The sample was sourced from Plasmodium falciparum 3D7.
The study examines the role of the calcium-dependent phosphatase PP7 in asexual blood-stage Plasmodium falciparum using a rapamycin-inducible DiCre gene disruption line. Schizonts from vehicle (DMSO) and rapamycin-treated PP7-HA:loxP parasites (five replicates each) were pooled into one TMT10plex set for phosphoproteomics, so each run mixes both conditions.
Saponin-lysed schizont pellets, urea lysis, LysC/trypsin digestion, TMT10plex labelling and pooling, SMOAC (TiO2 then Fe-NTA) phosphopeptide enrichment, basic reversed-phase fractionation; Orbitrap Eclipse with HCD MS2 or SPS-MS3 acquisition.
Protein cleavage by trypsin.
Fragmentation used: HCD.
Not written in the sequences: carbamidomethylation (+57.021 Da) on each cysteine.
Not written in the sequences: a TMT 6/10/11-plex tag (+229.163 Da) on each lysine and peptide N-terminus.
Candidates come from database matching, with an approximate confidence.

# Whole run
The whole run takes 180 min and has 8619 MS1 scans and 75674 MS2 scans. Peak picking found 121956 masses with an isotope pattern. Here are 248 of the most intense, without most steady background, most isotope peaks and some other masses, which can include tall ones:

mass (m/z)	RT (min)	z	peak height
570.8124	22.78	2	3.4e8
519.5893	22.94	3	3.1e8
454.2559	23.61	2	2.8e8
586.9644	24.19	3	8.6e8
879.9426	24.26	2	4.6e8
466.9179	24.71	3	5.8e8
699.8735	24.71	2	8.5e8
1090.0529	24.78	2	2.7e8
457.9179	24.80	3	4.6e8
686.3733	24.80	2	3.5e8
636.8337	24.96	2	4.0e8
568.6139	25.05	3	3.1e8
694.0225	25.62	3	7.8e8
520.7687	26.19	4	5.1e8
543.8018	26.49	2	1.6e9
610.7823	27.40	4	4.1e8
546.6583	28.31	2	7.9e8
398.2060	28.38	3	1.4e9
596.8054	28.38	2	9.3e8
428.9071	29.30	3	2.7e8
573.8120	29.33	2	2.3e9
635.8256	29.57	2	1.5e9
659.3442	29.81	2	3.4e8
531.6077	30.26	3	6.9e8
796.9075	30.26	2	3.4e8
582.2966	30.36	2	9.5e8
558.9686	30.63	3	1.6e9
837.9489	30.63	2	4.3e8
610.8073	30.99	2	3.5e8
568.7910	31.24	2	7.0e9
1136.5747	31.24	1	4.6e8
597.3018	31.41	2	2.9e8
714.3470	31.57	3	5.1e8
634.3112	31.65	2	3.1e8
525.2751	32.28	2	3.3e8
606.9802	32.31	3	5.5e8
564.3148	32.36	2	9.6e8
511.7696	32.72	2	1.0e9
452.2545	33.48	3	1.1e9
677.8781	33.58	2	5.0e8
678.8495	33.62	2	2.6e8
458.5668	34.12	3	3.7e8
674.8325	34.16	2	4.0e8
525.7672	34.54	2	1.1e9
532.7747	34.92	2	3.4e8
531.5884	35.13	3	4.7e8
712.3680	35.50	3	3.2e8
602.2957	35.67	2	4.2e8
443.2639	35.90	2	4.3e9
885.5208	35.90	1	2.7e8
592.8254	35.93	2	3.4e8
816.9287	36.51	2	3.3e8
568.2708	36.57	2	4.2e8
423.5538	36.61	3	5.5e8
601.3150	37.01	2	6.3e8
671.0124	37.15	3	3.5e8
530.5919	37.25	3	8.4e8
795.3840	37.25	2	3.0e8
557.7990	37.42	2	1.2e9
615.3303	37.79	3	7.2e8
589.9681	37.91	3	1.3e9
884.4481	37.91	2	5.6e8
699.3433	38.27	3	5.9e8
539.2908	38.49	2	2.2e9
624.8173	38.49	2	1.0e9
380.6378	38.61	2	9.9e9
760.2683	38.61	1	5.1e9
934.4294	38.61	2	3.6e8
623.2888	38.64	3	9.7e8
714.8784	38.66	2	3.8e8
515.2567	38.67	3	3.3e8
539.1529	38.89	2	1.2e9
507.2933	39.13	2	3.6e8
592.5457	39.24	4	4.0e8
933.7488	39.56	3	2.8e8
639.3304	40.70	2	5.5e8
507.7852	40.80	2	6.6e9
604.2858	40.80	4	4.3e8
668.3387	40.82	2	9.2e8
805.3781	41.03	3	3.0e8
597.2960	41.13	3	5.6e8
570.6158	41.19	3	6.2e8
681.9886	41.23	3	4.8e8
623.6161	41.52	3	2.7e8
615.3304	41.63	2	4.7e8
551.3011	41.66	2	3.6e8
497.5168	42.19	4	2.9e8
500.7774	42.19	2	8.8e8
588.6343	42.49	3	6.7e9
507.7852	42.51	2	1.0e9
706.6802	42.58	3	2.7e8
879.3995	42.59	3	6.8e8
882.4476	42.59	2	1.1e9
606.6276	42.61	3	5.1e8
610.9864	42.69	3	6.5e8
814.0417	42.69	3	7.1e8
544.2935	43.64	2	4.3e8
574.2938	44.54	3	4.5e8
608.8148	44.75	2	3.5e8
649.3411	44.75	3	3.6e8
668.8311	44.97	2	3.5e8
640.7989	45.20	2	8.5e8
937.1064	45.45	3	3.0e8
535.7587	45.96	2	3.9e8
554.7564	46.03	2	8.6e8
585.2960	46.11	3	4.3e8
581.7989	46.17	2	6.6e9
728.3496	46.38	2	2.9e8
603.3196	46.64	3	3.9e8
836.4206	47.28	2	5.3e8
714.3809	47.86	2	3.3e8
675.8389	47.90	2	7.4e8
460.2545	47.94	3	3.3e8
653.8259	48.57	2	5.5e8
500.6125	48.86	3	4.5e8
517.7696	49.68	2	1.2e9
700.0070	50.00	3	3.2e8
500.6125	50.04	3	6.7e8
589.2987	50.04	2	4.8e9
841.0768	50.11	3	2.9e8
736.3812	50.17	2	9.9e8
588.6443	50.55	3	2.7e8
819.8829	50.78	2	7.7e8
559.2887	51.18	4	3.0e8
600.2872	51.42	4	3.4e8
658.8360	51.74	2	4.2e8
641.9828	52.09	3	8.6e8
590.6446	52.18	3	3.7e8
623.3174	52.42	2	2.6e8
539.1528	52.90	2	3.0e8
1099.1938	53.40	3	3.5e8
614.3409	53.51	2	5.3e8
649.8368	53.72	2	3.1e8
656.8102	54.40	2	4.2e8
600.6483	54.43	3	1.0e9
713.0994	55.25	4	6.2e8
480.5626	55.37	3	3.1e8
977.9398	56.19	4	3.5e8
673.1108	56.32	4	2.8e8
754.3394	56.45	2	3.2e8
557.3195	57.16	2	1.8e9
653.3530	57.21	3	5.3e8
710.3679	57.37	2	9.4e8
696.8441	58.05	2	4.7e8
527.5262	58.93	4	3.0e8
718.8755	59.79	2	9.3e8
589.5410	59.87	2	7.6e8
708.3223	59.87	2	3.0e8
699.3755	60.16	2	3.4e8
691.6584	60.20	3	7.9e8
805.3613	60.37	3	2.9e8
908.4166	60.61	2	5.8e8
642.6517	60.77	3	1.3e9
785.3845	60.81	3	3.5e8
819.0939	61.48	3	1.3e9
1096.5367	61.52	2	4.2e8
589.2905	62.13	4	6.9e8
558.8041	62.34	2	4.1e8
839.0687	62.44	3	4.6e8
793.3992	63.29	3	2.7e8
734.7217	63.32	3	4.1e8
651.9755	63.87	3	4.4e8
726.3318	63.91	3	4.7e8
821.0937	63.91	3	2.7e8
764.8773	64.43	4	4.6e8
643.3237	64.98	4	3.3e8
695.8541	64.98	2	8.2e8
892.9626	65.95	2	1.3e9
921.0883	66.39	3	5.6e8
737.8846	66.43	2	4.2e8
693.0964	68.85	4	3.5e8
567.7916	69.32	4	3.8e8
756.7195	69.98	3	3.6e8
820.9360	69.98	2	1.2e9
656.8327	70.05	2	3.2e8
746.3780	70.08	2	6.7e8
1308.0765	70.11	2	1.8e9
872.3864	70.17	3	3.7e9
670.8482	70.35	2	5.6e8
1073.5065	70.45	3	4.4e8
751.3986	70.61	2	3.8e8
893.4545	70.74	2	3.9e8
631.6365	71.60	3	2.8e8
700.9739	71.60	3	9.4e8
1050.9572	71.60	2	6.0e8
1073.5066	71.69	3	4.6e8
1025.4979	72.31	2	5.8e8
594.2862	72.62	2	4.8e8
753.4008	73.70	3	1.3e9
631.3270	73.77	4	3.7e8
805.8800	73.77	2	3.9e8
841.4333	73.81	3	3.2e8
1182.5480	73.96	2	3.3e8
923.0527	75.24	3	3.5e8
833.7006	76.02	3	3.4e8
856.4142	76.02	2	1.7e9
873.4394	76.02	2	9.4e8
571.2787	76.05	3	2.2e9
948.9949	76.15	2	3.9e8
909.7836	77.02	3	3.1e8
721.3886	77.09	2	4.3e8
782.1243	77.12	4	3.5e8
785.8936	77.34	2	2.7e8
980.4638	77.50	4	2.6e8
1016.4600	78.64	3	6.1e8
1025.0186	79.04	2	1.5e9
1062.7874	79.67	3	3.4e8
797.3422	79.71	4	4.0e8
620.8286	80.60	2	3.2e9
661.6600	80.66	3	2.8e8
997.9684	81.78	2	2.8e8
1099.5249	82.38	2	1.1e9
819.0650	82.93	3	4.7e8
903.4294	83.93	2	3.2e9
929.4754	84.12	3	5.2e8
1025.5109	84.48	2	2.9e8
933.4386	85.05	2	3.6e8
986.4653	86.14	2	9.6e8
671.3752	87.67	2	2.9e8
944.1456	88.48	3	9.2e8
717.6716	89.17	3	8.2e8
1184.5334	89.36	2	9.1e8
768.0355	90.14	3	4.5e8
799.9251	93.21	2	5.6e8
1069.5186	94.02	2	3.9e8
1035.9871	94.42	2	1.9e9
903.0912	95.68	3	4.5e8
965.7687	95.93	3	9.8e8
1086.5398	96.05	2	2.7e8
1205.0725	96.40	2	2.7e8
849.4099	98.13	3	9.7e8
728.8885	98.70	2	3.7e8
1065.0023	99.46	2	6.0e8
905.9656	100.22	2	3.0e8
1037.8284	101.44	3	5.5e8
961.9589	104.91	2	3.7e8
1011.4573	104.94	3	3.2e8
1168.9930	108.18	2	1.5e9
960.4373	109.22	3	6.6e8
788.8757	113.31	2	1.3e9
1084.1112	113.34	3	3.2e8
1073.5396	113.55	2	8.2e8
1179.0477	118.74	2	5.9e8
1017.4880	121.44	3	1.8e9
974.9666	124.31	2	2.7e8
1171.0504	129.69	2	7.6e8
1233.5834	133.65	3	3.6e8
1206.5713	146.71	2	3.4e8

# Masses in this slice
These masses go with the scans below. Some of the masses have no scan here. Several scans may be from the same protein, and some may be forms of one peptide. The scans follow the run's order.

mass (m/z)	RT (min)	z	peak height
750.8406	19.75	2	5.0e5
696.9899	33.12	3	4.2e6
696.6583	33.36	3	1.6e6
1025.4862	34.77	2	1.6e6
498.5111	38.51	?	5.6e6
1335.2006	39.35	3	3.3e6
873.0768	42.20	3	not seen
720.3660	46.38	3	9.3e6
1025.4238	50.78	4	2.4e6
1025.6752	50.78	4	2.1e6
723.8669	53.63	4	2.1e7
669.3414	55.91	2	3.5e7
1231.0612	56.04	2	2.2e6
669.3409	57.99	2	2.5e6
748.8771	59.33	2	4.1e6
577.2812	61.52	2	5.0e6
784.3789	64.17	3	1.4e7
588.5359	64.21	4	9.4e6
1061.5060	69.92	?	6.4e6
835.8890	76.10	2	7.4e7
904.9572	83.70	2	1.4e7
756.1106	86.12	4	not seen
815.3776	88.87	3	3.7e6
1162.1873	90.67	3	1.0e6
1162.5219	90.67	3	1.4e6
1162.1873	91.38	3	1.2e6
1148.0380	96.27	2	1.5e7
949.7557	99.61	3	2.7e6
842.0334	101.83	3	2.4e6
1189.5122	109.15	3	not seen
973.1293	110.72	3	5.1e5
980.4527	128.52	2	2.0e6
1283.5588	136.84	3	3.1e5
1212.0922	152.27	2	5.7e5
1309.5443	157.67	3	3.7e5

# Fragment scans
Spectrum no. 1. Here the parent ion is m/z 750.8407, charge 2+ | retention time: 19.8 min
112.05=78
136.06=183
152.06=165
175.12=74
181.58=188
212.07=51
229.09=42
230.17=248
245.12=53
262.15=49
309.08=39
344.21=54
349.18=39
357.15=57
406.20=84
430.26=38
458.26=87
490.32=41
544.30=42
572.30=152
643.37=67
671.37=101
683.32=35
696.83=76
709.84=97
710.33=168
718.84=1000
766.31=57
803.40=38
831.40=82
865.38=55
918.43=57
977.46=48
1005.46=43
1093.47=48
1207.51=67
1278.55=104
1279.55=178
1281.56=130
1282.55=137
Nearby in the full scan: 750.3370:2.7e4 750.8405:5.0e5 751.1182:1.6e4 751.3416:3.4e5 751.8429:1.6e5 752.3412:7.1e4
Candidate sequences:
1) NNNVCSSM(+15.99)SSR	very strong
Source protein: Uncharacterized protein (PF3D7_0811600, Q8IAV1)
Interpreted peaks: 175.12: y1 | 230.17: cleaved tag | 245.12: y2-NH3 | 262.15: y2 | 344.21: b1 | 349.18: y3 | 430.26: a2 | 458.26: b2 | 544.30: a3 | 572.30: b3 | 643.37: a4 | 671.37: b4 | 718.84: precursor-CH4SO²⁺ | 766.31: y7-CH4SO | 803.40: a5 | 831.40: b5 | 865.38: y8-CH4SO | 918.43: b6 | 977.46: a7 | 1005.46: b7 | 1093.47: y10-CH4SO

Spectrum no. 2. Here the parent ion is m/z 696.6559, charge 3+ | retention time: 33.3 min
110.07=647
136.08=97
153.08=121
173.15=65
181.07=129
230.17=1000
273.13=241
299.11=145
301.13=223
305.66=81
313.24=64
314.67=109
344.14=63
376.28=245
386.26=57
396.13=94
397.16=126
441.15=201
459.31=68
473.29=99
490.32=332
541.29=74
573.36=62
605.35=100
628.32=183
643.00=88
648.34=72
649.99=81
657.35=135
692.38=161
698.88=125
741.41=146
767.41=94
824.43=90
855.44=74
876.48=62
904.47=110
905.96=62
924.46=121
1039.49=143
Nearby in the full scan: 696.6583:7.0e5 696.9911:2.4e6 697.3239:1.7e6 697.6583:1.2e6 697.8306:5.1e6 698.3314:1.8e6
Candidate sequences:
1) SSHSLYHS(+79.97)NENM(+15.99)K	moderate
Source protein: Major facilitator superfamily domain-containing protein, putative (PF3D7_0916000, Q8I2Z2), if the peptide is right
Interpreted peaks: 110.07: Imm-H | 136.08: Imm-Y | 230.17: cleaved tag | 305.66: b4-H2O²⁺ | 314.67: b4²⁺ | 376.28: y1 | 459.31: y2-CH4SO | 541.29: b3 | 573.36: y3-CH4SO | 628.32: b4 | 741.41: b5 | 876.48: a6 | 904.47: b6

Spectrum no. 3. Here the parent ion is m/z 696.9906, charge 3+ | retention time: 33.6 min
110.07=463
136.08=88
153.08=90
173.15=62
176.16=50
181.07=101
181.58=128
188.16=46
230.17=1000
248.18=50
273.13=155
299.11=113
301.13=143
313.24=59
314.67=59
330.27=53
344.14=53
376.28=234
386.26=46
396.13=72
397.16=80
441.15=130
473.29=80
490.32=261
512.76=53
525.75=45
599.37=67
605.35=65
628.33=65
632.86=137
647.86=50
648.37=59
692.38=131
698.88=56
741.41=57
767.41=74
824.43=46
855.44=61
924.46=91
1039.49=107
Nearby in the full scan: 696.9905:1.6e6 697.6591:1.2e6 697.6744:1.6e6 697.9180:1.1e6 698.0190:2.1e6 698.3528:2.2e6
Candidate sequences: unidentified

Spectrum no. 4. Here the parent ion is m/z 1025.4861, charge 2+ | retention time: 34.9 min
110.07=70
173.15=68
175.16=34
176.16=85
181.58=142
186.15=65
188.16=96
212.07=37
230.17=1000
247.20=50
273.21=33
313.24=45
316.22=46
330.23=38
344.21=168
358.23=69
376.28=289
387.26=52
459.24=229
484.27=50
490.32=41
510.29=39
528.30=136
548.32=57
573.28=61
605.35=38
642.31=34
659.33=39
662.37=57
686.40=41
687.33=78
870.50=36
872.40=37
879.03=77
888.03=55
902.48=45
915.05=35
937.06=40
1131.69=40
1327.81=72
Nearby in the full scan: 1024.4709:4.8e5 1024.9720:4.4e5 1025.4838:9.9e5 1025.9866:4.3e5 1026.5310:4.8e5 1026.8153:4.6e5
Candidate sequences:
1) NDNNMNDNNINGDK	very strong
Source protein: Major facilitator superfamily domain-containing protein, putative (PF3D7_0916000, Q8I2Z2)
Interpreted peaks: 230.17: cleaved tag | 316.22: a1 | 344.21: b1 | 376.28: y1 | 459.24: b2 | 548.32: y3 | 573.28: b3 | 659.33: a4 | 662.37: y4 | 687.33: b4

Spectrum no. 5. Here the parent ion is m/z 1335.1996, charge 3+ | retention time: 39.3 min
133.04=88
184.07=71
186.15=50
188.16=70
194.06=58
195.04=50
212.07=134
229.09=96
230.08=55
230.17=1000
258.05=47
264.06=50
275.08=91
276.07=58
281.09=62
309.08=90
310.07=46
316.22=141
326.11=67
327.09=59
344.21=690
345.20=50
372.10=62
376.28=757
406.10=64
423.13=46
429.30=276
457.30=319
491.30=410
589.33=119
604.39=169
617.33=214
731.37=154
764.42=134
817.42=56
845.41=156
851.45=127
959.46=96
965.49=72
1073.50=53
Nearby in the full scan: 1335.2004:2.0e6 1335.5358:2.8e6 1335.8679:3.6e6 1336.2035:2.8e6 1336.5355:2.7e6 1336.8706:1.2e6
Candidate sequences:
1) NICNNNNNDCNNNNDCNNNNDCNNSCIDK	strong
Source protein: Uncharacterized protein (PF3D7_0916400, C0H539)
Interpreted peaks: 133.04: Imm-C(cam) | 229.09: internal-NN | 230.08: internal-ND | 230.17: cleaved tag | 275.08: internal-CN | 276.07: internal-DC | 316.22: a1 | 344.21: b1 | 376.28: y1 | 429.30: a2 | 457.30: b2 | 491.30: y2 | 589.33: a3 | 604.39: y3 | 617.33: b3 | 731.37: b4 | 764.42: y4 | 817.42: a5 | 845.41: b5 | 851.45: y5 | 959.46: b6 | 965.49: y6 | 1073.50: b7

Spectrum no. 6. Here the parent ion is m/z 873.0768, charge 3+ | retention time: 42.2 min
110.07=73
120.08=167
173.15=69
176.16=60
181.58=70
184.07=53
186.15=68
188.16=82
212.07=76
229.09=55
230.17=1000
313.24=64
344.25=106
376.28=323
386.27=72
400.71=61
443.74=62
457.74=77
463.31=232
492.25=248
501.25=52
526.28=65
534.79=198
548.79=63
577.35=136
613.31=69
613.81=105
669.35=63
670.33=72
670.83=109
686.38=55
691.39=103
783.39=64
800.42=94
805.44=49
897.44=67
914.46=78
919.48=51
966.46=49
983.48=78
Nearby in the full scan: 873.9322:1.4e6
Candidate sequences:
1) REGNNNS(+79.97)LENFNNNNNSK	very strong
Source protein: Major facilitator superfamily domain-containing protein, putative (PF3D7_0916000, Q8I2Z2)
Interpreted peaks: 120.08: Imm-F | 229.09: internal-NN | 230.17: cleaved tag | 376.28: y1 | 386.27: b1 | 400.71: b5²⁺ | 457.74: b6²⁺ | 463.31: y2 | 492.25: b7-H3PO4²⁺ | 548.79: b8-H3PO4²⁺ | 577.35: y3 | 613.31: b9-H3PO4²⁺ | 669.35: b4-NH3 | 670.33: b10-H3PO4²⁺ | 670.83: b10-H3PO4²⁺ isotope | 686.38: b4 | 691.39: y4 | 783.39: b5-NH3 | 800.42: b5 | 805.44: y5 | 897.44: b6-NH3 | 914.46: b6 | 919.48: y6 | 983.48: b7-H3PO4

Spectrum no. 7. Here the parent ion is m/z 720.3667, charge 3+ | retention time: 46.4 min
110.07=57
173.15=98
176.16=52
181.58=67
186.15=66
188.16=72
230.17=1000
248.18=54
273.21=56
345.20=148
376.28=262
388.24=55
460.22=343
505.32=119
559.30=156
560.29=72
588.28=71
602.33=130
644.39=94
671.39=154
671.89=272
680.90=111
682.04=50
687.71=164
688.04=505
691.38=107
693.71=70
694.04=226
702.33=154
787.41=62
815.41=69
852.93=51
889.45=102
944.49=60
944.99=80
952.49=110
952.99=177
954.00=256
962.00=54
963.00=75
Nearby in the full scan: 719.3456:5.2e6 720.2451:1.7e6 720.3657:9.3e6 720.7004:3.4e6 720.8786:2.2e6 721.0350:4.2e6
Candidate sequences:
1) DDQNLKS(+79.97)EGEEK	very strong
Source protein: CLP1 P-loop domain-containing protein, putative (PF3D7_0303100, O77314)
Interpreted peaks: 230.17: cleaved tag | 345.20: b1 | 376.28: y1 | 460.22: b2 | 505.32: y2 | 560.29: a3 | 588.28: b3 | 687.71: precursor-H3PO4³⁺ | 691.38: y4 | 702.33: b4 | 787.41: a5 | 815.41: b5 | 889.45: y6-H3PO4

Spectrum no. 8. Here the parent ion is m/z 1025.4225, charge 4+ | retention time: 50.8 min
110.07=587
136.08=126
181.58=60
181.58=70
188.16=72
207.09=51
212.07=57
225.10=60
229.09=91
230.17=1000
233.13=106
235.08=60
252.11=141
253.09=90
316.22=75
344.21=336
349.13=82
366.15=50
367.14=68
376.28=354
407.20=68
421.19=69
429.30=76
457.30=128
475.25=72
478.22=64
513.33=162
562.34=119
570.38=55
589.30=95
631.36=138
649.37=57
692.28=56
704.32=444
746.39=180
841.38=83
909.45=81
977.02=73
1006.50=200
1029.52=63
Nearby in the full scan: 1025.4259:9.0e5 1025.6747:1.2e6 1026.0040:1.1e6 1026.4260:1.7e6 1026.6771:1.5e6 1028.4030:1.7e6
Candidate sequences:
1) NMNDHNNTNDHNNINDHNNNMDYPYDS(+79.97)GEK	strong
Source protein: CLP1 P-loop domain-containing protein, putative (PF3D7_0303100, O77314)
Interpreted peaks: 110.07: Imm-H | 136.08: Imm-Y | 225.10: internal-DH-CO | 229.09: internal-NN | 230.17: cleaved tag | 252.11: internal-HN | 253.09: internal-DH | 316.22: a1 | 344.21: b1 | 366.15: internal-HNN | 367.14: internal-NDH | 376.28: y1 | 421.19: b5²⁺ | 475.25: b2 | 478.22: b6²⁺ | 562.34: y3 | 589.30: b3 | 631.36: y4-H3PO4 | 704.32: b4 | 746.39: y5-H3PO4 | 841.38: b5 | 909.45: y6-H3PO4 | 1006.50: y7-H3PO4

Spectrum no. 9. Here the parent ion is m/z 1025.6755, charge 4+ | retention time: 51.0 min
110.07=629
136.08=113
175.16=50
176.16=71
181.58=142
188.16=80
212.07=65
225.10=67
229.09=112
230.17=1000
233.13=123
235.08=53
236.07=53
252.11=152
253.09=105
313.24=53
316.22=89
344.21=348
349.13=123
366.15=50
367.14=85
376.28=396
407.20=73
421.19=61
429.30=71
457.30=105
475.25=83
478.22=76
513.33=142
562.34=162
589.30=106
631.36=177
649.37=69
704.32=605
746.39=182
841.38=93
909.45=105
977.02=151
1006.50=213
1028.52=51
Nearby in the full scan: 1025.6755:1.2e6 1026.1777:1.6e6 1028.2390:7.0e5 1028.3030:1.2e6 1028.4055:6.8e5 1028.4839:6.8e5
Candidate sequences:
1) NMNDHNNTNDHNNINDHNNNMDYPYDS(+79.97)GEK as its M+1 isotope	strong
Source protein: CLP1 P-loop domain-containing protein, putative (PF3D7_0303100, O77314)
Interpreted peaks: 110.07: Imm-H | 136.08: Imm-Y | 225.10: internal-DH-CO | 229.09: internal-NN | 230.17: cleaved tag | 252.11: internal-HN | 253.09: internal-DH | 316.22: a1 | 344.21: b1 | 366.15: internal-HNN | 367.14: internal-NDH | 376.28: y1 | 421.19: b5²⁺ | 475.25: b2 | 478.22: b6²⁺ | 562.34: y3 | 589.30: b3 | 631.36: y4-H3PO4 | 704.32: b4 | 746.39: y5-H3PO4 | 841.38: b5 | 909.45: y6-H3PO4 | 1006.50: y7-H3PO4

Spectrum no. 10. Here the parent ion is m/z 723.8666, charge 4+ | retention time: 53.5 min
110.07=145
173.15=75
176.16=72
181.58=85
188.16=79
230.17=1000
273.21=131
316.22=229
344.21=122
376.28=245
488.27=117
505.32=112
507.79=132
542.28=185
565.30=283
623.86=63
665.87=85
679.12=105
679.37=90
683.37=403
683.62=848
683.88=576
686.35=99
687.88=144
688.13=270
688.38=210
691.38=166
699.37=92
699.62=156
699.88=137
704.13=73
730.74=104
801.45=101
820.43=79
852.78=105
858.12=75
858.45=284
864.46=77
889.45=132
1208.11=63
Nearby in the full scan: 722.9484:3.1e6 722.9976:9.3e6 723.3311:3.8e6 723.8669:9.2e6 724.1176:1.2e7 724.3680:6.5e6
Relative to scan 7, the neutral mass is about 733.36 Da heavier. Recurring here: that scan's y1, y2 and y4.
Candidate sequences:
1) NM(+15.99)DKDDQNLKS(+79.97)EGEEK	very strong
Source protein: CLP1 P-loop domain-containing protein, putative (PF3D7_0303100, O77314)
Interpreted peaks: 230.17: cleaved tag | 316.22: a1 | 344.21: b1 | 376.28: y1 | 505.32: y2 | 542.28: b3-CH4SO | 623.86: y7-H3PO4²⁺ | 691.38: y4 | 699.37: precursor-H3PO4⁴⁺ | 699.62: precursor-H3PO4⁴⁺ isotope | 699.88: precursor-H3PO4⁴⁺ 2nd isotope | 801.45: y10-H3PO4²⁺ | 820.43: y5 | 889.45: y6-H3PO4

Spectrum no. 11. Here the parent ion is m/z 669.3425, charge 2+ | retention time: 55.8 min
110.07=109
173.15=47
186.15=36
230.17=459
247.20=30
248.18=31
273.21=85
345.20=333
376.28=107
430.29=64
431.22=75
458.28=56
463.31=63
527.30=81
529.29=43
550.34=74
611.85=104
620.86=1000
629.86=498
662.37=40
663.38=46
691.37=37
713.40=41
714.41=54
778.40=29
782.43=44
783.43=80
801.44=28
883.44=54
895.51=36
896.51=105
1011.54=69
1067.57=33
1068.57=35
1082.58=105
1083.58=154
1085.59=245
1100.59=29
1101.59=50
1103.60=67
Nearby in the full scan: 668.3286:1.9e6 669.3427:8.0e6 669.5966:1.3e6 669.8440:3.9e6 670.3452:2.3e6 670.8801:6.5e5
Candidate sequences:
1) DIS(+79.97)YSSK	strong
Source protein: Major facilitator superfamily domain-containing protein, putative (PF3D7_0916000, Q8I2Z2)
Interpreted peaks: 230.17: cleaved tag | 345.20: b1 | 376.28: y1 | 430.29: a2 | 458.28: b2 | 463.31: y2 | 527.30: b3-H3PO4 | 550.34: y3 | 713.40: y4 | 782.43: y5-H3PO4 | 895.51: y6-H3PO4

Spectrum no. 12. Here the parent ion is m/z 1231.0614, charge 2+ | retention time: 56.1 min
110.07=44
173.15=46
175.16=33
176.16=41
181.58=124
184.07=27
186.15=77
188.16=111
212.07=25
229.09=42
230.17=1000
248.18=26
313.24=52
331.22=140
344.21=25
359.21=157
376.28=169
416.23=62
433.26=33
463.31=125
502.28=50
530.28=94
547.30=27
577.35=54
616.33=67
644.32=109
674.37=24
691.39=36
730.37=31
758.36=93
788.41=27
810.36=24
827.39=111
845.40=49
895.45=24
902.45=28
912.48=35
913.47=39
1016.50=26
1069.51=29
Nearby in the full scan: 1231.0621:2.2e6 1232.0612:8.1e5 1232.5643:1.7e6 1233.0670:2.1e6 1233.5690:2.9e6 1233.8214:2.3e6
Relative to scan 6, this peptide measures about 156.10 Da lighter. Shared peaks include scan 6's y1, y2, y3 and y4. Shifted by that mass: that scan's b4 to 530.28 (b3 here), b5 to 644.32 (b4 here), b6 to 758.36 (b5 here).
Candidate sequences:
1) EGNNNS(+79.97)LENFNNNNNSK	very strong
Source protein: Major facilitator superfamily domain-containing protein, putative (PF3D7_0916000, Q8I2Z2)
Interpreted peaks: 230.17: cleaved tag | 331.22: a1 | 359.21: b1 | 376.28: y1 | 416.23: b2 | 463.31: y2 | 502.28: a3 | 530.28: b3 | 577.35: y3 | 616.33: a4 | 644.32: b4 | 674.37: y4-NH3 | 691.39: y4 | 730.37: a5 | 758.36: b5 | 788.41: y5-NH3 | 827.39: b6-H3PO4 | 902.45: y6-NH3 | 1016.50: y7-NH3 | 1069.51: b8-H3PO4

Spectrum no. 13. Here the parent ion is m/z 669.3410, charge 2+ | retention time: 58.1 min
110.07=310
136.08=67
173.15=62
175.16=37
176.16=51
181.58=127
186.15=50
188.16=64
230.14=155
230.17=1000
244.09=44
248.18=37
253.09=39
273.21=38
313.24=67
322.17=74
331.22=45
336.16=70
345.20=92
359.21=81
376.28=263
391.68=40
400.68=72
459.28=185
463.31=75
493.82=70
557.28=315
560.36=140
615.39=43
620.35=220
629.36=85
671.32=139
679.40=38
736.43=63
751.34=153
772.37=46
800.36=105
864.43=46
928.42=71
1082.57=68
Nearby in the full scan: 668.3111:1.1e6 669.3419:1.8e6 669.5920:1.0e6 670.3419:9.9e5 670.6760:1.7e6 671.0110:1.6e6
Candidate sequences:
1) DIS(+79.97)YSSK	weak
2) DISYS(+79.97)SK	weak
3) DISY(+79.97)SSK	very weak
The peaks do not settle the modification site.
Source protein: Major facilitator superfamily domain-containing protein, putative (PF3D7_0916000, Q8I2Z2)
Interpreted peaks (first sequence): 136.08: Imm-Y | 230.17: cleaved tag | 345.20: b1 | 376.28: y1 | 463.31: y2 | 620.35: precursor-H3PO4²⁺ | 864.43: b6-H3PO4

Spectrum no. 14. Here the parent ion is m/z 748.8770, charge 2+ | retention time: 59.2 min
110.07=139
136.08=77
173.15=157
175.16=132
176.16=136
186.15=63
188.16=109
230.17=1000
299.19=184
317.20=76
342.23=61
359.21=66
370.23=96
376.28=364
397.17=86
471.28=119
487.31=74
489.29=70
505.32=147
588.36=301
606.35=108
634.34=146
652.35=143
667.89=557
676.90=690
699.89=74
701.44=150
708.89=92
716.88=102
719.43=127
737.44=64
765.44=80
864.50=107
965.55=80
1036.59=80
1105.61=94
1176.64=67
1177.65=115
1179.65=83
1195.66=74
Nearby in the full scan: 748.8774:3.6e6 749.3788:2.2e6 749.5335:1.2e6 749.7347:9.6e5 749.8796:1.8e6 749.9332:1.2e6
Candidate sequences:
1) S(+79.97)ATYIM(+15.99)EK	strong
2) SAT(+79.97)YIM(+15.99)EK	very weak
The peaks do not settle the modification site.
Source protein: Major facilitator superfamily domain-containing protein, putative (PF3D7_0916000, Q8I2Z2)
Interpreted peaks (first sequence): 136.08: Imm-Y | 230.17: cleaved tag | 370.23: b2-H3PO4 | 376.28: y1 | 397.17: b1 | 471.28: b3-H3PO4 | 487.31: y2-H2O | 505.32: y2 | 588.36: y3-CH4SO | 634.34: b4-H3PO4 | 652.35: y3 | 699.89: precursor-H3PO4²⁺ | 701.44: y4-CH4SO | 716.88: precursor-CH4SO²⁺ | 765.44: y4 | 864.50: y5-CH4SO | 965.55: y6-CH4SO | 1036.59: y7-CH4SO

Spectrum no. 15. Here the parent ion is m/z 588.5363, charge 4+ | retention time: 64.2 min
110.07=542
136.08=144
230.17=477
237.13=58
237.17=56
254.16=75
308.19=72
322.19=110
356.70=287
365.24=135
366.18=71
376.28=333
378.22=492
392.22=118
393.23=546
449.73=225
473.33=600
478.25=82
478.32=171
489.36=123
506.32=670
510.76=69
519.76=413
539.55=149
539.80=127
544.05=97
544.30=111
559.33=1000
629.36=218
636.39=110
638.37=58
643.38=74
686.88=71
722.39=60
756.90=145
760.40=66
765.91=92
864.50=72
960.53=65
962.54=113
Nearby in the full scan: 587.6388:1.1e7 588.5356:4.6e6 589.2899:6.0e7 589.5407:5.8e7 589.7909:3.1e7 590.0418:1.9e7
Candidate sequences:
1) YIHS(+79.97)ADGT(+79.97)PREVYPK	very strong
Source protein: Major facilitator superfamily domain-containing protein, putative (PF3D7_0916000, Q8I2Z2)
Interpreted peaks: 110.07: Imm-H | 136.08: Imm-Y | 230.17: cleaved tag | 237.17: y2²⁺ | 254.16: internal-PR | 322.19: b3²⁺ | 356.70: b4-H3PO4²⁺ | 365.24: a1 | 376.28: y1 | 392.22: b5-H3PO4²⁺ | 393.23: b1 | 449.73: b6-H3PO4²⁺ | 473.33: y2 | 478.25: b7-H3PO4²⁺ | 478.32: a2 | 506.32: b2 | 559.33: y7²⁺ | 629.36: y9-H3PO4²⁺ | 636.39: y3 | 643.38: b3 | 686.88: y10-H3PO4²⁺ | 722.39: y11-H3PO4²⁺ | 864.50: y5

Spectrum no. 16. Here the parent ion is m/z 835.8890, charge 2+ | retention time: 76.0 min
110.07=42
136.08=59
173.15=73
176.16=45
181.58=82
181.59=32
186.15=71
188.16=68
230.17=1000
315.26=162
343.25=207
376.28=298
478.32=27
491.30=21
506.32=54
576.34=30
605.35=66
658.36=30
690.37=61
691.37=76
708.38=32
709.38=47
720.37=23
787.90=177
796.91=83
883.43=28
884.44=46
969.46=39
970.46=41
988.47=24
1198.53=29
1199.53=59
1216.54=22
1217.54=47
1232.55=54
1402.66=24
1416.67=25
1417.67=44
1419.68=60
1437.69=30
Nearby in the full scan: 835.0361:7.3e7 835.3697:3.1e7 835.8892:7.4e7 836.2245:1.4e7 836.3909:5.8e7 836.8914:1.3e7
Candidate sequences:
1) LYS(+79.97)DYDNDK	weak
2) LYSDY(+79.97)DNDK	very weak
The peaks do not settle the modification site.
Source protein: Major facilitator superfamily domain-containing protein, putative (PF3D7_0916000, Q8I2Z2)
Interpreted peaks (first sequence): 136.08: Imm-Y | 230.17: cleaved tag | 315.26: a1 | 343.25: b1 | 376.28: y1 | 478.32: a2 | 491.30: y2 | 506.32: b2 | 605.35: y3 | 690.37: b4-H3PO4 | 720.37: y4 | 883.43: y5

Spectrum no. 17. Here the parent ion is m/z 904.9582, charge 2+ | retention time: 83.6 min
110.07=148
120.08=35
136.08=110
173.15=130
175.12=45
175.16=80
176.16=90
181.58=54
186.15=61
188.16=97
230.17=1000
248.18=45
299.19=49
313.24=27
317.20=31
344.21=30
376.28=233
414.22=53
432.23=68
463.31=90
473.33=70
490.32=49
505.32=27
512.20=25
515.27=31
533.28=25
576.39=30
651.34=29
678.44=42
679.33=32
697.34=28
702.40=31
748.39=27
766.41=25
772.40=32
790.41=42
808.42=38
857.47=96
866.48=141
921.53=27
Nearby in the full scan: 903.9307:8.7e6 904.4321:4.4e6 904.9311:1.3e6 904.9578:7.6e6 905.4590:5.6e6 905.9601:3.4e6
Candidate sequences:
1) SDTY(+79.97)INETISK	moderate
2) SDTYINET(+79.97)ISK	very weak
The peaks do not settle the modification site.
Source protein: CLP1 P-loop domain-containing protein, putative (PF3D7_0303100, O77314)
Interpreted peaks (first sequence): 136.08: Imm-Y | 230.17: cleaved tag | 317.20: b1 | 376.28: y1 | 414.22: b2-H2O | 432.23: b2 | 463.31: y2 | 515.27: b3-H2O | 533.28: b3 | 576.39: y3

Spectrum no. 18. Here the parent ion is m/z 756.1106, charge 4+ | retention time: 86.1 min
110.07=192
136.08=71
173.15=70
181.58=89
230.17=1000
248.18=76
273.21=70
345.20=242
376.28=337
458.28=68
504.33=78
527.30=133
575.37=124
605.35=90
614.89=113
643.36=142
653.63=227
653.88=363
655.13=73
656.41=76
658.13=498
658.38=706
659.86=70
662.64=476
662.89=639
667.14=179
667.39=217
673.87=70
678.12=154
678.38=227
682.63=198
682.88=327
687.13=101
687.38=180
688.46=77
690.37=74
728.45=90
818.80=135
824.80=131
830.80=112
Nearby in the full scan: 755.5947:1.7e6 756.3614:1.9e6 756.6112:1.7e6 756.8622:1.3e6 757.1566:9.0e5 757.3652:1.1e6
Candidate sequences:
1) DIS(+79.97)YS(+79.97)S(+79.97)KDTNKS(+79.97)IAQK	very weak
2) DIS(+79.97)YS(+79.97)SKDT(+79.97)NKS(+79.97)IAQK	very weak
3) DIS(+79.97)YSS(+79.97)KDT(+79.97)NKS(+79.97)IAQK	very weak
The peaks do not settle the modification site.
Source protein: Major facilitator superfamily domain-containing protein, putative (PF3D7_0916000, Q8I2Z2)
Interpreted peaks (first sequence): 136.08: Imm-Y | 230.17: cleaved tag | 345.20: b1 | 376.28: y1 | 458.28: b2 | 504.33: y2 | 527.30: b3-H3PO4 | 575.37: y3 | 614.89: y7-H3PO4²⁺ | 688.46: y4 | 690.37: b4-H3PO4

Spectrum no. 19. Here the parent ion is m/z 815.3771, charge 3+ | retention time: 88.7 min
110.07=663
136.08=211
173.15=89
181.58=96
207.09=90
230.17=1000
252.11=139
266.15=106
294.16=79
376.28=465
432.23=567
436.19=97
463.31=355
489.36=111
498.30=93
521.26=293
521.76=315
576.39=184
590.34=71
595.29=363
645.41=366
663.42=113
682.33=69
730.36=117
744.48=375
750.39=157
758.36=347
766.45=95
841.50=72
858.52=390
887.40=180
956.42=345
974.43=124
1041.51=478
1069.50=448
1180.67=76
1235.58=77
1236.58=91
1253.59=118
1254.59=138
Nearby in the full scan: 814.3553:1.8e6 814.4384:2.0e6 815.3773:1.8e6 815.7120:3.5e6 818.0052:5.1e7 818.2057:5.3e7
Candidate sequences:
1) SDYYES(+79.97)IPSHNVS(+79.97)LSK	moderate
2) SDYYESIPS(+79.97)HNVS(+79.97)LSK	very weak
The peaks do not settle the modification site.
Source protein: Major facilitator superfamily domain-containing protein, putative (PF3D7_0916000, Q8I2Z2)
Interpreted peaks (first sequence): 110.07: Imm-H | 136.08: Imm-Y | 230.17: cleaved tag | 252.11: internal-HN | 376.28: y1 | 432.23: b2 | 436.19: internal-PSHN | 463.31: y2 | 498.30: y7-H3PO4²⁺ | 576.39: y3 | 590.34: y9-H3PO4²⁺ | 595.29: b3 | 645.41: y4-H3PO4 | 730.36: a4 | 744.48: y5-H3PO4 | 758.36: b4 | 858.52: y6-H3PO4 | 887.40: b5 | 956.42: b6-H3PO4 | 1069.50: b7-H3PO4 | 1253.59: b9-H3PO4 | 1254.59: b9-H3PO4 isotope

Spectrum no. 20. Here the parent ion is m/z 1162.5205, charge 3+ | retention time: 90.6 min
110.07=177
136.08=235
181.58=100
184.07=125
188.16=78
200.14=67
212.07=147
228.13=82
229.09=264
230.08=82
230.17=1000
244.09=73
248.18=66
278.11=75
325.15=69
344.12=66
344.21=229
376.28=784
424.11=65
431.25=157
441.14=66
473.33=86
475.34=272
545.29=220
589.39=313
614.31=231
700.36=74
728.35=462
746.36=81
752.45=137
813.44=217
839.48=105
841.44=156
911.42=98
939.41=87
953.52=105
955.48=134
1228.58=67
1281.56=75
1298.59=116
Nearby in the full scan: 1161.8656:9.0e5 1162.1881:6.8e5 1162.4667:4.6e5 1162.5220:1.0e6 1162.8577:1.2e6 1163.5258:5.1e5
Candidate sequences:
1) NSNS(+79.97)NINNNDINNIYNECDNSYNVK as its M+1 isotope	strong
Source protein: Mediator of RNA polymerase II transcription subunit 4, putative (PF3D7_1465200, Q8IKI6)
Interpreted peaks: 136.08: Imm-Y | 200.14: internal-NI-CO | 228.13: internal-NI | 229.09: internal-NN | 230.08: internal-ND | 230.17: cleaved tag | 244.09: internal-NE | 278.11: internal-YN | 344.12: internal-NND | 344.21: b1 | 376.28: y1 | 431.25: b2 | 475.34: y2 | 545.29: b3 | 589.39: y3 | 614.31: b4-H3PO4 | 728.35: b5-H3PO4 | 752.45: y4 | 839.48: y5 | 841.44: b6-H3PO4 | 911.42: a6 | 939.41: b6 | 953.52: y6 | 955.48: b7-H3PO4 | 1228.58: y8 | 1298.59: b10-H3PO4

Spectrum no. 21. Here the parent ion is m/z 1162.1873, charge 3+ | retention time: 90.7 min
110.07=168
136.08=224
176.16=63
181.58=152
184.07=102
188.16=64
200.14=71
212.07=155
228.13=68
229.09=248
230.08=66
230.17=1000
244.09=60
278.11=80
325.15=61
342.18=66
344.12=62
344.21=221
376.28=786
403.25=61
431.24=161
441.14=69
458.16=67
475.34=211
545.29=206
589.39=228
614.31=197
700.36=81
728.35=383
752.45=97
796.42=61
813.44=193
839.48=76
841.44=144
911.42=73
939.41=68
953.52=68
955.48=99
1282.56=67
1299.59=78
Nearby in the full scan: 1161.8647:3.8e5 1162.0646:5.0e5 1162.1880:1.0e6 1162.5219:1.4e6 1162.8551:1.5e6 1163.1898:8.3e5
Candidate sequences:
1) NSNS(+79.97)NINNNDINNIYNECDNSYNVK	very strong
Source protein: Mediator of RNA polymerase II transcription subunit 4, putative (PF3D7_1465200, Q8IKI6)
Interpreted peaks: 136.08: Imm-Y | 200.14: internal-NI-CO | 228.13: internal-NI | 229.09: internal-NN | 230.08: internal-ND | 230.17: cleaved tag | 244.09: internal-NE | 278.11: internal-YN | 342.18: internal-NIN | 344.12: internal-NND | 344.21: b1 | 376.28: y1 | 403.25: a2 | 431.24: b2 | 458.16: internal-NNND | 475.34: y2 | 545.29: b3 | 589.39: y3 | 614.31: b4-H3PO4 | 728.35: b5-H3PO4 | 752.45: y4 | 839.48: y5 | 841.44: b6-H3PO4 | 911.42: a6 | 939.41: b6 | 953.52: y6 | 955.48: b7-H3PO4

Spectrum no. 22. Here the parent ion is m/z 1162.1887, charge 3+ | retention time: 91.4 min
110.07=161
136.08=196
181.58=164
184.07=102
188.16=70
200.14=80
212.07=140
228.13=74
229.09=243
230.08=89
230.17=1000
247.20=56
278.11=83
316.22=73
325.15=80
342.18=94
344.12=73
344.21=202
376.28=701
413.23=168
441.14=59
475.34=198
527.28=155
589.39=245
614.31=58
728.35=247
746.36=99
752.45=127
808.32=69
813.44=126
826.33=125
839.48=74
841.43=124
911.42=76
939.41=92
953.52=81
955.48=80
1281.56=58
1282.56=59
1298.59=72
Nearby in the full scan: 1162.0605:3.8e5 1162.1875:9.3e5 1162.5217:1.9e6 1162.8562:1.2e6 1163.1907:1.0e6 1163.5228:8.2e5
The same precursor as scan 21. A modification may sit on another residue here, which would move the fragments between the two sites. Recurring here: scan 21's b1, b6, y1, y2, y3, y4, y5 and y6.
Candidate sequences:
1) NS(+79.97)NSNINNNDINNIYNECDNSYNVK	very strong
Source protein: Mediator of RNA polymerase II transcription subunit 4, putative (PF3D7_1465200, Q8IKI6)
Interpreted peaks: 136.08: Imm-Y | 200.14: internal-NI-CO | 228.13: internal-NI | 229.09: internal-NN | 230.08: internal-ND | 230.17: cleaved tag | 278.11: internal-YN | 316.22: a1 | 342.18: internal-NIN | 344.12: internal-NND | 344.21: b1 | 376.28: y1 | 413.23: b2-H3PO4 | 475.34: y2 | 527.28: b3-H3PO4 | 589.39: y3 | 614.31: b4-H3PO4 | 728.35: b5-H3PO4 | 752.45: y4 | 808.32: b5-H2O | 826.33: b5 | 839.48: y5 | 841.43: b6-H3PO4 | 911.42: a6 | 939.41: b6 | 953.52: y6 | 955.48: b7-H3PO4 | 1298.59: b10-H3PO4

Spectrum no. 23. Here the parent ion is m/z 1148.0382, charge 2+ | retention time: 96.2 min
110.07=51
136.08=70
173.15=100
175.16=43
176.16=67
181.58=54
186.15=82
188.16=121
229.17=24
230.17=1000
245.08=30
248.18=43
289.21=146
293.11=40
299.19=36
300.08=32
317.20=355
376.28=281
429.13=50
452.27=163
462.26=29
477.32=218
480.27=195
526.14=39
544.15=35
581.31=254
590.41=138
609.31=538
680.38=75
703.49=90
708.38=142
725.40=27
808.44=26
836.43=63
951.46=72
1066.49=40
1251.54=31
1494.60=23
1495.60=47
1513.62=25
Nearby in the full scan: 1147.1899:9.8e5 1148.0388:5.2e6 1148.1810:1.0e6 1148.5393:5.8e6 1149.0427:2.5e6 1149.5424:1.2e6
Candidate sequences:
1) SYEVQDDS(+79.97)DEDILTK	very strong
Source protein: Mediator of RNA polymerase II transcription subunit 4, putative (PF3D7_1465200, Q8IKI6)
Interpreted peaks: 136.08: Imm-Y | 230.17: cleaved tag | 245.08: internal-DE | 289.21: a1 | 293.11: internal-YE | 317.20: b1 | 376.28: y1 | 452.27: a2 | 462.26: b2-H2O | 477.32: y2 | 480.27: b2 | 581.31: a3 | 590.41: y3 | 609.31: b3 | 680.38: a4 | 703.49: y4 | 708.38: b4 | 808.44: a5 | 836.43: b5 | 951.46: b6 | 1066.49: b7 | 1494.60: b11-H3PO4

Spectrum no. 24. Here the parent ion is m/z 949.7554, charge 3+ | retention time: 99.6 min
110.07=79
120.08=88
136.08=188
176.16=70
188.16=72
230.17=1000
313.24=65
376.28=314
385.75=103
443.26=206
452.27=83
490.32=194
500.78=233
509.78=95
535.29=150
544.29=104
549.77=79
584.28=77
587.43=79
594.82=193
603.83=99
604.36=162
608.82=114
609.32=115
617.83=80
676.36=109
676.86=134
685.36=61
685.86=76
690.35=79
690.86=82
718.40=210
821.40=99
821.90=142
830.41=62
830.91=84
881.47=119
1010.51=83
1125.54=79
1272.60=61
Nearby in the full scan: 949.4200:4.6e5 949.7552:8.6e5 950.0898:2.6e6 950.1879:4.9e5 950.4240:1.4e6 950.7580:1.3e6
Candidate sequences:
1) KNS(+79.97)DDSFY(+79.97)FDEYNNNK	moderate
2) KNS(+79.97)DDS(+79.97)FYFDEYNNNK	very weak
The peaks do not settle the modification site.
Source protein: Uncharacterized protein (PF3D7_0916400, C0H539)
Interpreted peaks (first sequence): 120.08: Imm-F | 136.08: Imm-Y | 230.17: cleaved tag | 376.28: y1 | 385.75: b3-H3PO4²⁺ | 443.26: b4-H3PO4²⁺ | 490.32: y2 | 500.78: b5-H3PO4²⁺ | 544.29: b6-H3PO4²⁺ | 549.77: b5²⁺ | 584.28: b6-H2O²⁺ | 587.43: b1 | 604.36: y3 | 617.83: b7-H3PO4²⁺ | 718.40: y4 | 881.47: y5 | 1010.51: y6 | 1125.54: y7 | 1272.60: y8

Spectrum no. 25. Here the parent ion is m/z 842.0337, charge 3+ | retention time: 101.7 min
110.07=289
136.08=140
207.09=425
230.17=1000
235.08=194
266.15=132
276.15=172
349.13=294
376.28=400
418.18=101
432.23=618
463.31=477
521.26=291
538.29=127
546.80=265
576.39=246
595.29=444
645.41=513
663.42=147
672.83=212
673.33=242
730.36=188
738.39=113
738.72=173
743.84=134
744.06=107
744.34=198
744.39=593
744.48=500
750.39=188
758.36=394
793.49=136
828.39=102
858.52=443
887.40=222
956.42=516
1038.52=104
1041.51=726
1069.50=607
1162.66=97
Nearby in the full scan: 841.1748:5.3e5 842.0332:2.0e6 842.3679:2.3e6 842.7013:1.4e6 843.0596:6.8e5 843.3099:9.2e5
Candidate sequences:
1) SDYYES(+79.97)IPS(+79.97)HNVS(+79.97)LSK	moderate
Source protein: Major facilitator superfamily domain-containing protein, putative (PF3D7_0916000, Q8I2Z2), if the peptide is right
Interpreted peaks: 110.07: Imm-H | 136.08: Imm-Y | 230.17: cleaved tag | 376.28: y1 | 432.23: b2 | 463.31: y2 | 576.39: y3 | 595.29: b3 | 645.41: y4-H3PO4 | 730.36: a4 | 744.48: y5-H3PO4 | 758.36: b4 | 858.52: y6-H3PO4 | 887.40: b5 | 956.42: b6-H3PO4 | 1069.50: b7-H3PO4

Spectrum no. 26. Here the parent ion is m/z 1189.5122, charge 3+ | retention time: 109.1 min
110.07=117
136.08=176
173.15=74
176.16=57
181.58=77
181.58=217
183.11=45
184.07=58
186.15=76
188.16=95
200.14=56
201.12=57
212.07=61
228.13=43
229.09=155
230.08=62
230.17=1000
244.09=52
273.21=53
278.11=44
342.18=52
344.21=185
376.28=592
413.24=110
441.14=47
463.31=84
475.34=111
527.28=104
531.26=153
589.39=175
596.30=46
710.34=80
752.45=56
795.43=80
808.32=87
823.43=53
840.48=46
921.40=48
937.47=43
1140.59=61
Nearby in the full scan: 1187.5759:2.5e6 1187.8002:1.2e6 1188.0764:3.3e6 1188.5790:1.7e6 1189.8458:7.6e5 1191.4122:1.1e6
Candidate sequences:
1) NS(+79.97)NS(+79.97)NINNNDINNIYNECDNSYNVK as its M+2 isotope	moderate
Source protein: Mediator of RNA polymerase II transcription subunit 4, putative (PF3D7_1465200, Q8IKI6), if the peptide is right
Interpreted peaks: 136.08: Imm-Y | 230.17: cleaved tag | 342.18: internal-NIN | 344.21: b1 | 376.28: y1 | 413.24: b2-H3PO4 | 475.34: y2 | 527.28: b3-H3PO4 | 589.39: y3 | 752.45: y4 | 808.32: b5-H3PO4 | 921.40: b6-H3PO4

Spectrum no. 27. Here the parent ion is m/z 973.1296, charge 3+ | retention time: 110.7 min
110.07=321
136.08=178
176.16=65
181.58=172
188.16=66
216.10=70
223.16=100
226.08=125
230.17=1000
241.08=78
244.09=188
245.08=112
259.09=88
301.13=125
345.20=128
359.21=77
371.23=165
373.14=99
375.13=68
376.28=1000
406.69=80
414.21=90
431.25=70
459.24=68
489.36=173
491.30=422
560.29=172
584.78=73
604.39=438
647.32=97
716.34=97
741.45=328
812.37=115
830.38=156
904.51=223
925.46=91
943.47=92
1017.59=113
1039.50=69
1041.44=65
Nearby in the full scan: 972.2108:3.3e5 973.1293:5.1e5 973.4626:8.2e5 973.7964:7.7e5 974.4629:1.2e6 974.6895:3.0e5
Candidate sequences:
1) DNTSS(+79.97)NINEMNEEIIYHIDK	strong
Source protein: CLP1 P-loop domain-containing protein, putative (PF3D7_0303100, O77314)
Interpreted peaks: 110.07: Imm-H | 136.08: Imm-Y | 216.10: internal-NT | 226.08: internal-NE-H2O | 230.17: cleaved tag | 241.08: internal-EE-H2O | 244.09: internal-NE | 259.09: internal-EE | 301.13: internal-YH | 345.20: b1 | 371.23: y4²⁺ | 373.14: internal-NEE | 375.13: internal-NEM | 376.28: y1 | 414.21: internal-IYH | 431.25: a2 | 459.24: b2 | 491.30: y2 | 560.29: b3 | 604.39: y3 | 647.32: b4 | 716.34: b5-H3PO4 | 741.45: y4 | 830.38: b6-H3PO4 | 904.51: y5 | 943.47: b7-H3PO4 | 1017.59: y6 | 1041.44: b7

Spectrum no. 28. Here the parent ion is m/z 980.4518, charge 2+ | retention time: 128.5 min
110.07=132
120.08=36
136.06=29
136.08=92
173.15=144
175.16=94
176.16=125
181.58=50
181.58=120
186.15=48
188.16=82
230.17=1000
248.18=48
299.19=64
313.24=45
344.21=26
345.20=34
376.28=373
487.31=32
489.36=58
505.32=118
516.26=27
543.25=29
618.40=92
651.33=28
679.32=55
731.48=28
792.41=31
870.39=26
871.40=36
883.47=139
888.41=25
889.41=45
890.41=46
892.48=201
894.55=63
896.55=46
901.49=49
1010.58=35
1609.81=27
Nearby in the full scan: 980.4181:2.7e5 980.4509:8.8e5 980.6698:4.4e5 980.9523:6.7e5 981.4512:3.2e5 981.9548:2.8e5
Candidate sequences:
1) S(+79.97)CNS(+79.97)IDYIIEK	moderate
2) S(+79.97)CNSIDY(+79.97)IIEK	very weak
The peaks do not settle the modification site.
Source protein: Uncharacterized protein (PF3D7_0916400, C0H539)
Interpreted peaks (first sequence): 136.08: Imm-Y | 230.17: cleaved tag | 376.28: y1 | 487.31: y2-H2O | 505.32: y2 | 618.40: y3 | 731.48: y4 | 894.55: y5

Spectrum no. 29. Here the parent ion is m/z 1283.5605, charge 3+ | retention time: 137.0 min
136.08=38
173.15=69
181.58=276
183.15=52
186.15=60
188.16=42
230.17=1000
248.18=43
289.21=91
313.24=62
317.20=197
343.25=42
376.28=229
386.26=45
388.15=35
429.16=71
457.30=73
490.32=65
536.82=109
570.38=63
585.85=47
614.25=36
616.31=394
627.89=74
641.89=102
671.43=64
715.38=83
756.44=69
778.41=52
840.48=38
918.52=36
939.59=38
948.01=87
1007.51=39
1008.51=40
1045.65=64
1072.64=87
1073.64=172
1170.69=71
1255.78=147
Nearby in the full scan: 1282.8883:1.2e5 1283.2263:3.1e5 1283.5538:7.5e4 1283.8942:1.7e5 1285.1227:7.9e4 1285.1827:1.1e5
Candidate sequences:
1) INITS(+79.97)NNS(+79.97)DCSDNISTEEIDDITQCQNK as its M+2 isotope	very weak
2) INITS(+79.97)NNSDCSDNIS(+79.97)TEEIDDITQCQNK as its M+2 isotope	very weak
3) INITS(+79.97)NNSDCS(+79.97)DNISTEEIDDITQCQNK as its M+2 isotope	very weak
4) INITS(+79.97)NNSDCSDNIST(+79.97)EEIDDITQCQNK as its M+2 isotope	very weak
The peaks do not settle the modification site.
Source protein: Major facilitator superfamily domain-containing protein, putative (PF3D7_0916000, Q8I2Z2), if the peptide is right
Interpreted peaks (first sequence): 230.17: cleaved tag | 343.25: b1 | 376.28: y1 | 457.30: b2 | 490.32: y2 | 570.38: b3 | 671.43: b4 | 778.41: y4 | 1007.51: y6 | 1008.51: y6 isotope

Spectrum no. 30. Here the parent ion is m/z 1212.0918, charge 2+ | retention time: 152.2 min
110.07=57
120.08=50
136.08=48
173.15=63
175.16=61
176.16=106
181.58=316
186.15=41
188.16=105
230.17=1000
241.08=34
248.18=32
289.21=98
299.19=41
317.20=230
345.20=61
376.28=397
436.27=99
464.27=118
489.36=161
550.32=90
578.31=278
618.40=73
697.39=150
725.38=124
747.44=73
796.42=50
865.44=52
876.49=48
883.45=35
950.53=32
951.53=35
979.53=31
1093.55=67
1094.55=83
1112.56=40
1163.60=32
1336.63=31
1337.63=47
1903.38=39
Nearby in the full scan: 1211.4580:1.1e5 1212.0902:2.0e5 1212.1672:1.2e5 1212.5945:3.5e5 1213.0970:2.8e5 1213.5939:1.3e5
Candidate sequences:
1) SFNFAS(+79.97)LDENIEEEIK	very strong
Source protein: CLP1 P-loop domain-containing protein, putative (PF3D7_0303100, O77314)
Interpreted peaks: 120.08: Imm-F | 230.17: cleaved tag | 289.21: a1 | 317.20: b1 | 376.28: y1 | 436.27: a2 | 464.27: b2 | 489.36: y2 | 550.32: a3 | 578.31: b3 | 618.40: y3 | 697.39: a4 | 725.38: b4 | 747.44: y4 | 796.42: b5 | 865.44: b6-H3PO4 | 876.49: y5 | 1093.55: b8-H3PO4 | 1094.55: b8-H3PO4 isotope | 1336.63: b10-H3PO4 | 1337.63: b10-H3PO4 isotope

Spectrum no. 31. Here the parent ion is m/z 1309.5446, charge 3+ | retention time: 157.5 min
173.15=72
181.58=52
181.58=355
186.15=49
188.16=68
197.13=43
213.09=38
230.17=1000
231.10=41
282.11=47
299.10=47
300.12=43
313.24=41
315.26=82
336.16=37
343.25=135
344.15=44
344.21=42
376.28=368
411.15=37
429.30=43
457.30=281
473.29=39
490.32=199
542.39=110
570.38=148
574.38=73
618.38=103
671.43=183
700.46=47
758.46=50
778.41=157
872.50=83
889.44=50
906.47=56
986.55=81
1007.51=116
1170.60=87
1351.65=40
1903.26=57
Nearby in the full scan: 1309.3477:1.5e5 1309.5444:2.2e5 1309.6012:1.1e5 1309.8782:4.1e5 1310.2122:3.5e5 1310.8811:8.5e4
Candidate sequences:
1) INITSNNS(+79.97)DCS(+79.97)DNIS(+79.97)TEEIDDITQCQNK	weak
2) INITSNNS(+79.97)DCS(+79.97)DNIST(+79.97)EEIDDITQCQNK	very weak
3) INITSNNS(+79.97)DCSDNIS(+79.97)T(+79.97)EEIDDITQCQNK	very weak
4) INITSNNSDCS(+79.97)DNIS(+79.97)T(+79.97)EEIDDITQCQNK	very weak
The peaks do not settle the modification site.
Source protein: Major facilitator superfamily domain-containing protein, putative (PF3D7_0916000, Q8I2Z2)
Interpreted peaks (first sequence): 213.09: internal-TE-H2O | 230.17: cleaved tag | 231.10: internal-TE | 315.26: a1 | 343.25: b1 | 344.15: internal-IDD | 376.28: y1 | 429.30: a2 | 457.30: b2 | 473.29: y2-NH3 | 490.32: y2 | 542.39: a3 | 570.38: b3 | 618.38: y3 | 671.43: b4 | 758.46: b5 | 778.41: y4 | 872.50: b6 | 889.44: y5-NH3 | 906.47: y5 | 986.55: b7 | 1007.51: y6 | 1170.60: b9-H3PO4

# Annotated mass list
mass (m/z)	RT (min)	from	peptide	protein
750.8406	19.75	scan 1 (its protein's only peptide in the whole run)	NNNVCSSM(+15.99)SSR	Uncharacterized protein (Q8IAV1) (rests on one peptide)
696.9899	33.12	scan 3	unknown	-
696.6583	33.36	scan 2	SSHSLYHS(+79.97)NENM(+15.99)K (uncertain)	Major facilitator superfamily domain-containing protein, putative (Q8I2Z2), if the peptide is right
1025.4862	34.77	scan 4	NDNNMNDNNINGDK	Major facilitator superfamily domain-containing protein, putative (Q8I2Z2)
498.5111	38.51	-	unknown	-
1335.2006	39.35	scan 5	NICNNNNNDCNNNNDCNNNNDCNNSCIDK	Uncharacterized protein (C0H539)
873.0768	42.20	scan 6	REGNNNS(+79.97)LENFNNNNNSK	Major facilitator superfamily domain-containing protein, putative (Q8I2Z2)
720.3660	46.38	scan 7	DDQNLKS(+79.97)EGEEK	CLP1 P-loop domain-containing protein, putative (O77314)
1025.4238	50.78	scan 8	NMNDHNNTNDHNNINDHNNNMDYPYDS(+79.97)GEK	CLP1 P-loop domain-containing protein, putative (O77314)
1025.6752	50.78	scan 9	NMNDHNNTNDHNNINDHNNNMDYPYDS(+79.97)GEK as its M+1 isotope	CLP1 P-loop domain-containing protein, putative (O77314)
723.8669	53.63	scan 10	NM(+15.99)DKDDQNLKS(+79.97)EGEEK	CLP1 P-loop domain-containing protein, putative (O77314)
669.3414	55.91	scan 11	DIS(+79.97)YSSK	Major facilitator superfamily domain-containing protein, putative (Q8I2Z2)
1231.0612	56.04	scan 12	EGNNNS(+79.97)LENFNNNNNSK	Major facilitator superfamily domain-containing protein, putative (Q8I2Z2)
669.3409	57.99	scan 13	DIS(+79.97)YSSK (site uncertain)	Major facilitator superfamily domain-containing protein, putative (Q8I2Z2)
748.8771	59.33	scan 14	S(+79.97)ATYIM(+15.99)EK (site uncertain)	Major facilitator superfamily domain-containing protein, putative (Q8I2Z2)
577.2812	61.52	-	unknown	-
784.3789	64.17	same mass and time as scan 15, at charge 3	YIHS(+79.97)ADGT(+79.97)PREVYPK	Major facilitator superfamily domain-containing protein, putative (Q8I2Z2)
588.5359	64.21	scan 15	YIHS(+79.97)ADGT(+79.97)PREVYPK	Major facilitator superfamily domain-containing protein, putative (Q8I2Z2)
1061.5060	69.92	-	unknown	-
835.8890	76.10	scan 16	LYS(+79.97)DYDNDK (site uncertain)	Major facilitator superfamily domain-containing protein, putative (Q8I2Z2)
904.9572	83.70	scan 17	SDTY(+79.97)INETISK (site uncertain)	CLP1 P-loop domain-containing protein, putative (O77314)
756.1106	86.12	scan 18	DIS(+79.97)YS(+79.97)S(+79.97)KDTNKS(+79.97)IAQK (site uncertain)	Major facilitator superfamily domain-containing protein, putative (Q8I2Z2)
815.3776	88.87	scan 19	SDYYES(+79.97)IPSHNVS(+79.97)LSK (site uncertain)	Major facilitator superfamily domain-containing protein, putative (Q8I2Z2)
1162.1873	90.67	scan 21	NSNS(+79.97)NINNNDINNIYNECDNSYNVK	Mediator of RNA polymerase II transcription subunit 4, putative (Q8IKI6)
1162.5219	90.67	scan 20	NSNS(+79.97)NINNNDINNIYNECDNSYNVK as its M+1 isotope	Mediator of RNA polymerase II transcription subunit 4, putative (Q8IKI6)
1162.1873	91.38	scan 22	NS(+79.97)NSNINNNDINNIYNECDNSYNVK	Mediator of RNA polymerase II transcription subunit 4, putative (Q8IKI6)
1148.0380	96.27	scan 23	SYEVQDDS(+79.97)DEDILTK	Mediator of RNA polymerase II transcription subunit 4, putative (Q8IKI6)
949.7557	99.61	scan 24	KNS(+79.97)DDSFY(+79.97)FDEYNNNK (site uncertain)	Uncharacterized protein (C0H539)
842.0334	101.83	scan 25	SDYYES(+79.97)IPS(+79.97)HNVS(+79.97)LSK (uncertain)	Major facilitator superfamily domain-containing protein, putative (Q8I2Z2), if the peptide is right
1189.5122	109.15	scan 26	NS(+79.97)NS(+79.97)NINNNDINNIYNECDNSYNVK as its M+2 isotope (uncertain)	Mediator of RNA polymerase II transcription subunit 4, putative (Q8IKI6), if the peptide is right
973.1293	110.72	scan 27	DNTSS(+79.97)NINEMNEEIIYHIDK	CLP1 P-loop domain-containing protein, putative (O77314)
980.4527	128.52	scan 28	S(+79.97)CNS(+79.97)IDYIIEK (site uncertain)	Uncharacterized protein (C0H539)
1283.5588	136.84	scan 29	INITS(+79.97)NNS(+79.97)DCSDNISTEEIDDITQCQNK as its M+2 isotope (only a guess)	Major facilitator superfamily domain-containing protein, putative (Q8I2Z2), if the peptide is right
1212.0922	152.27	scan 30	SFNFAS(+79.97)LDENIEEEIK	CLP1 P-loop domain-containing protein, putative (O77314)
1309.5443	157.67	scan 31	INITSNNS(+79.97)DCS(+79.97)DNIS(+79.97)TEEIDDITQCQNK (site uncertain)	Major facilitator superfamily domain-containing protein, putative (Q8I2Z2)

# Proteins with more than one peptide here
- Scans 4, 6, 11, 12, 13, 14, 15, 16, 18, 19 and 31: 10 peptides of Major facilitator superfamily domain-containing protein, putative (PF3D7_0916000, Q8I2Z2). These scans cover residues 66-80, 118-131, 472-480, 508-525, 621-636, 1007-1034, 1097-1112 and 1136-1143 of its 1379 residues. Scans 2, 25 and 29 may belong here too.
- Scans 5, 24 and 28: 3 peptides of Uncharacterized protein (PF3D7_0916400, C0H539). These scans cover residues 1824-1852, 2211-2221 and 2414-2429 of its 2519 residues.
- Scans 7, 8, 9, 10, 17, 27 and 30: 6 peptides of CLP1 P-loop domain-containing protein, putative (PF3D7_0303100, O77314). These scans cover residues 400-410, 1093-1124, 1204-1233 and 1305-1324 of its 1441 residues.
- Scans 20, 21, 22 and 23: 2 peptides of Mediator of RNA polymerase II transcription subunit 4, putative (PF3D7_1465200, Q8IKI6). These scans cover residues 84-108 and 309-323 of its 376 residues. Scan 26 may belong here too.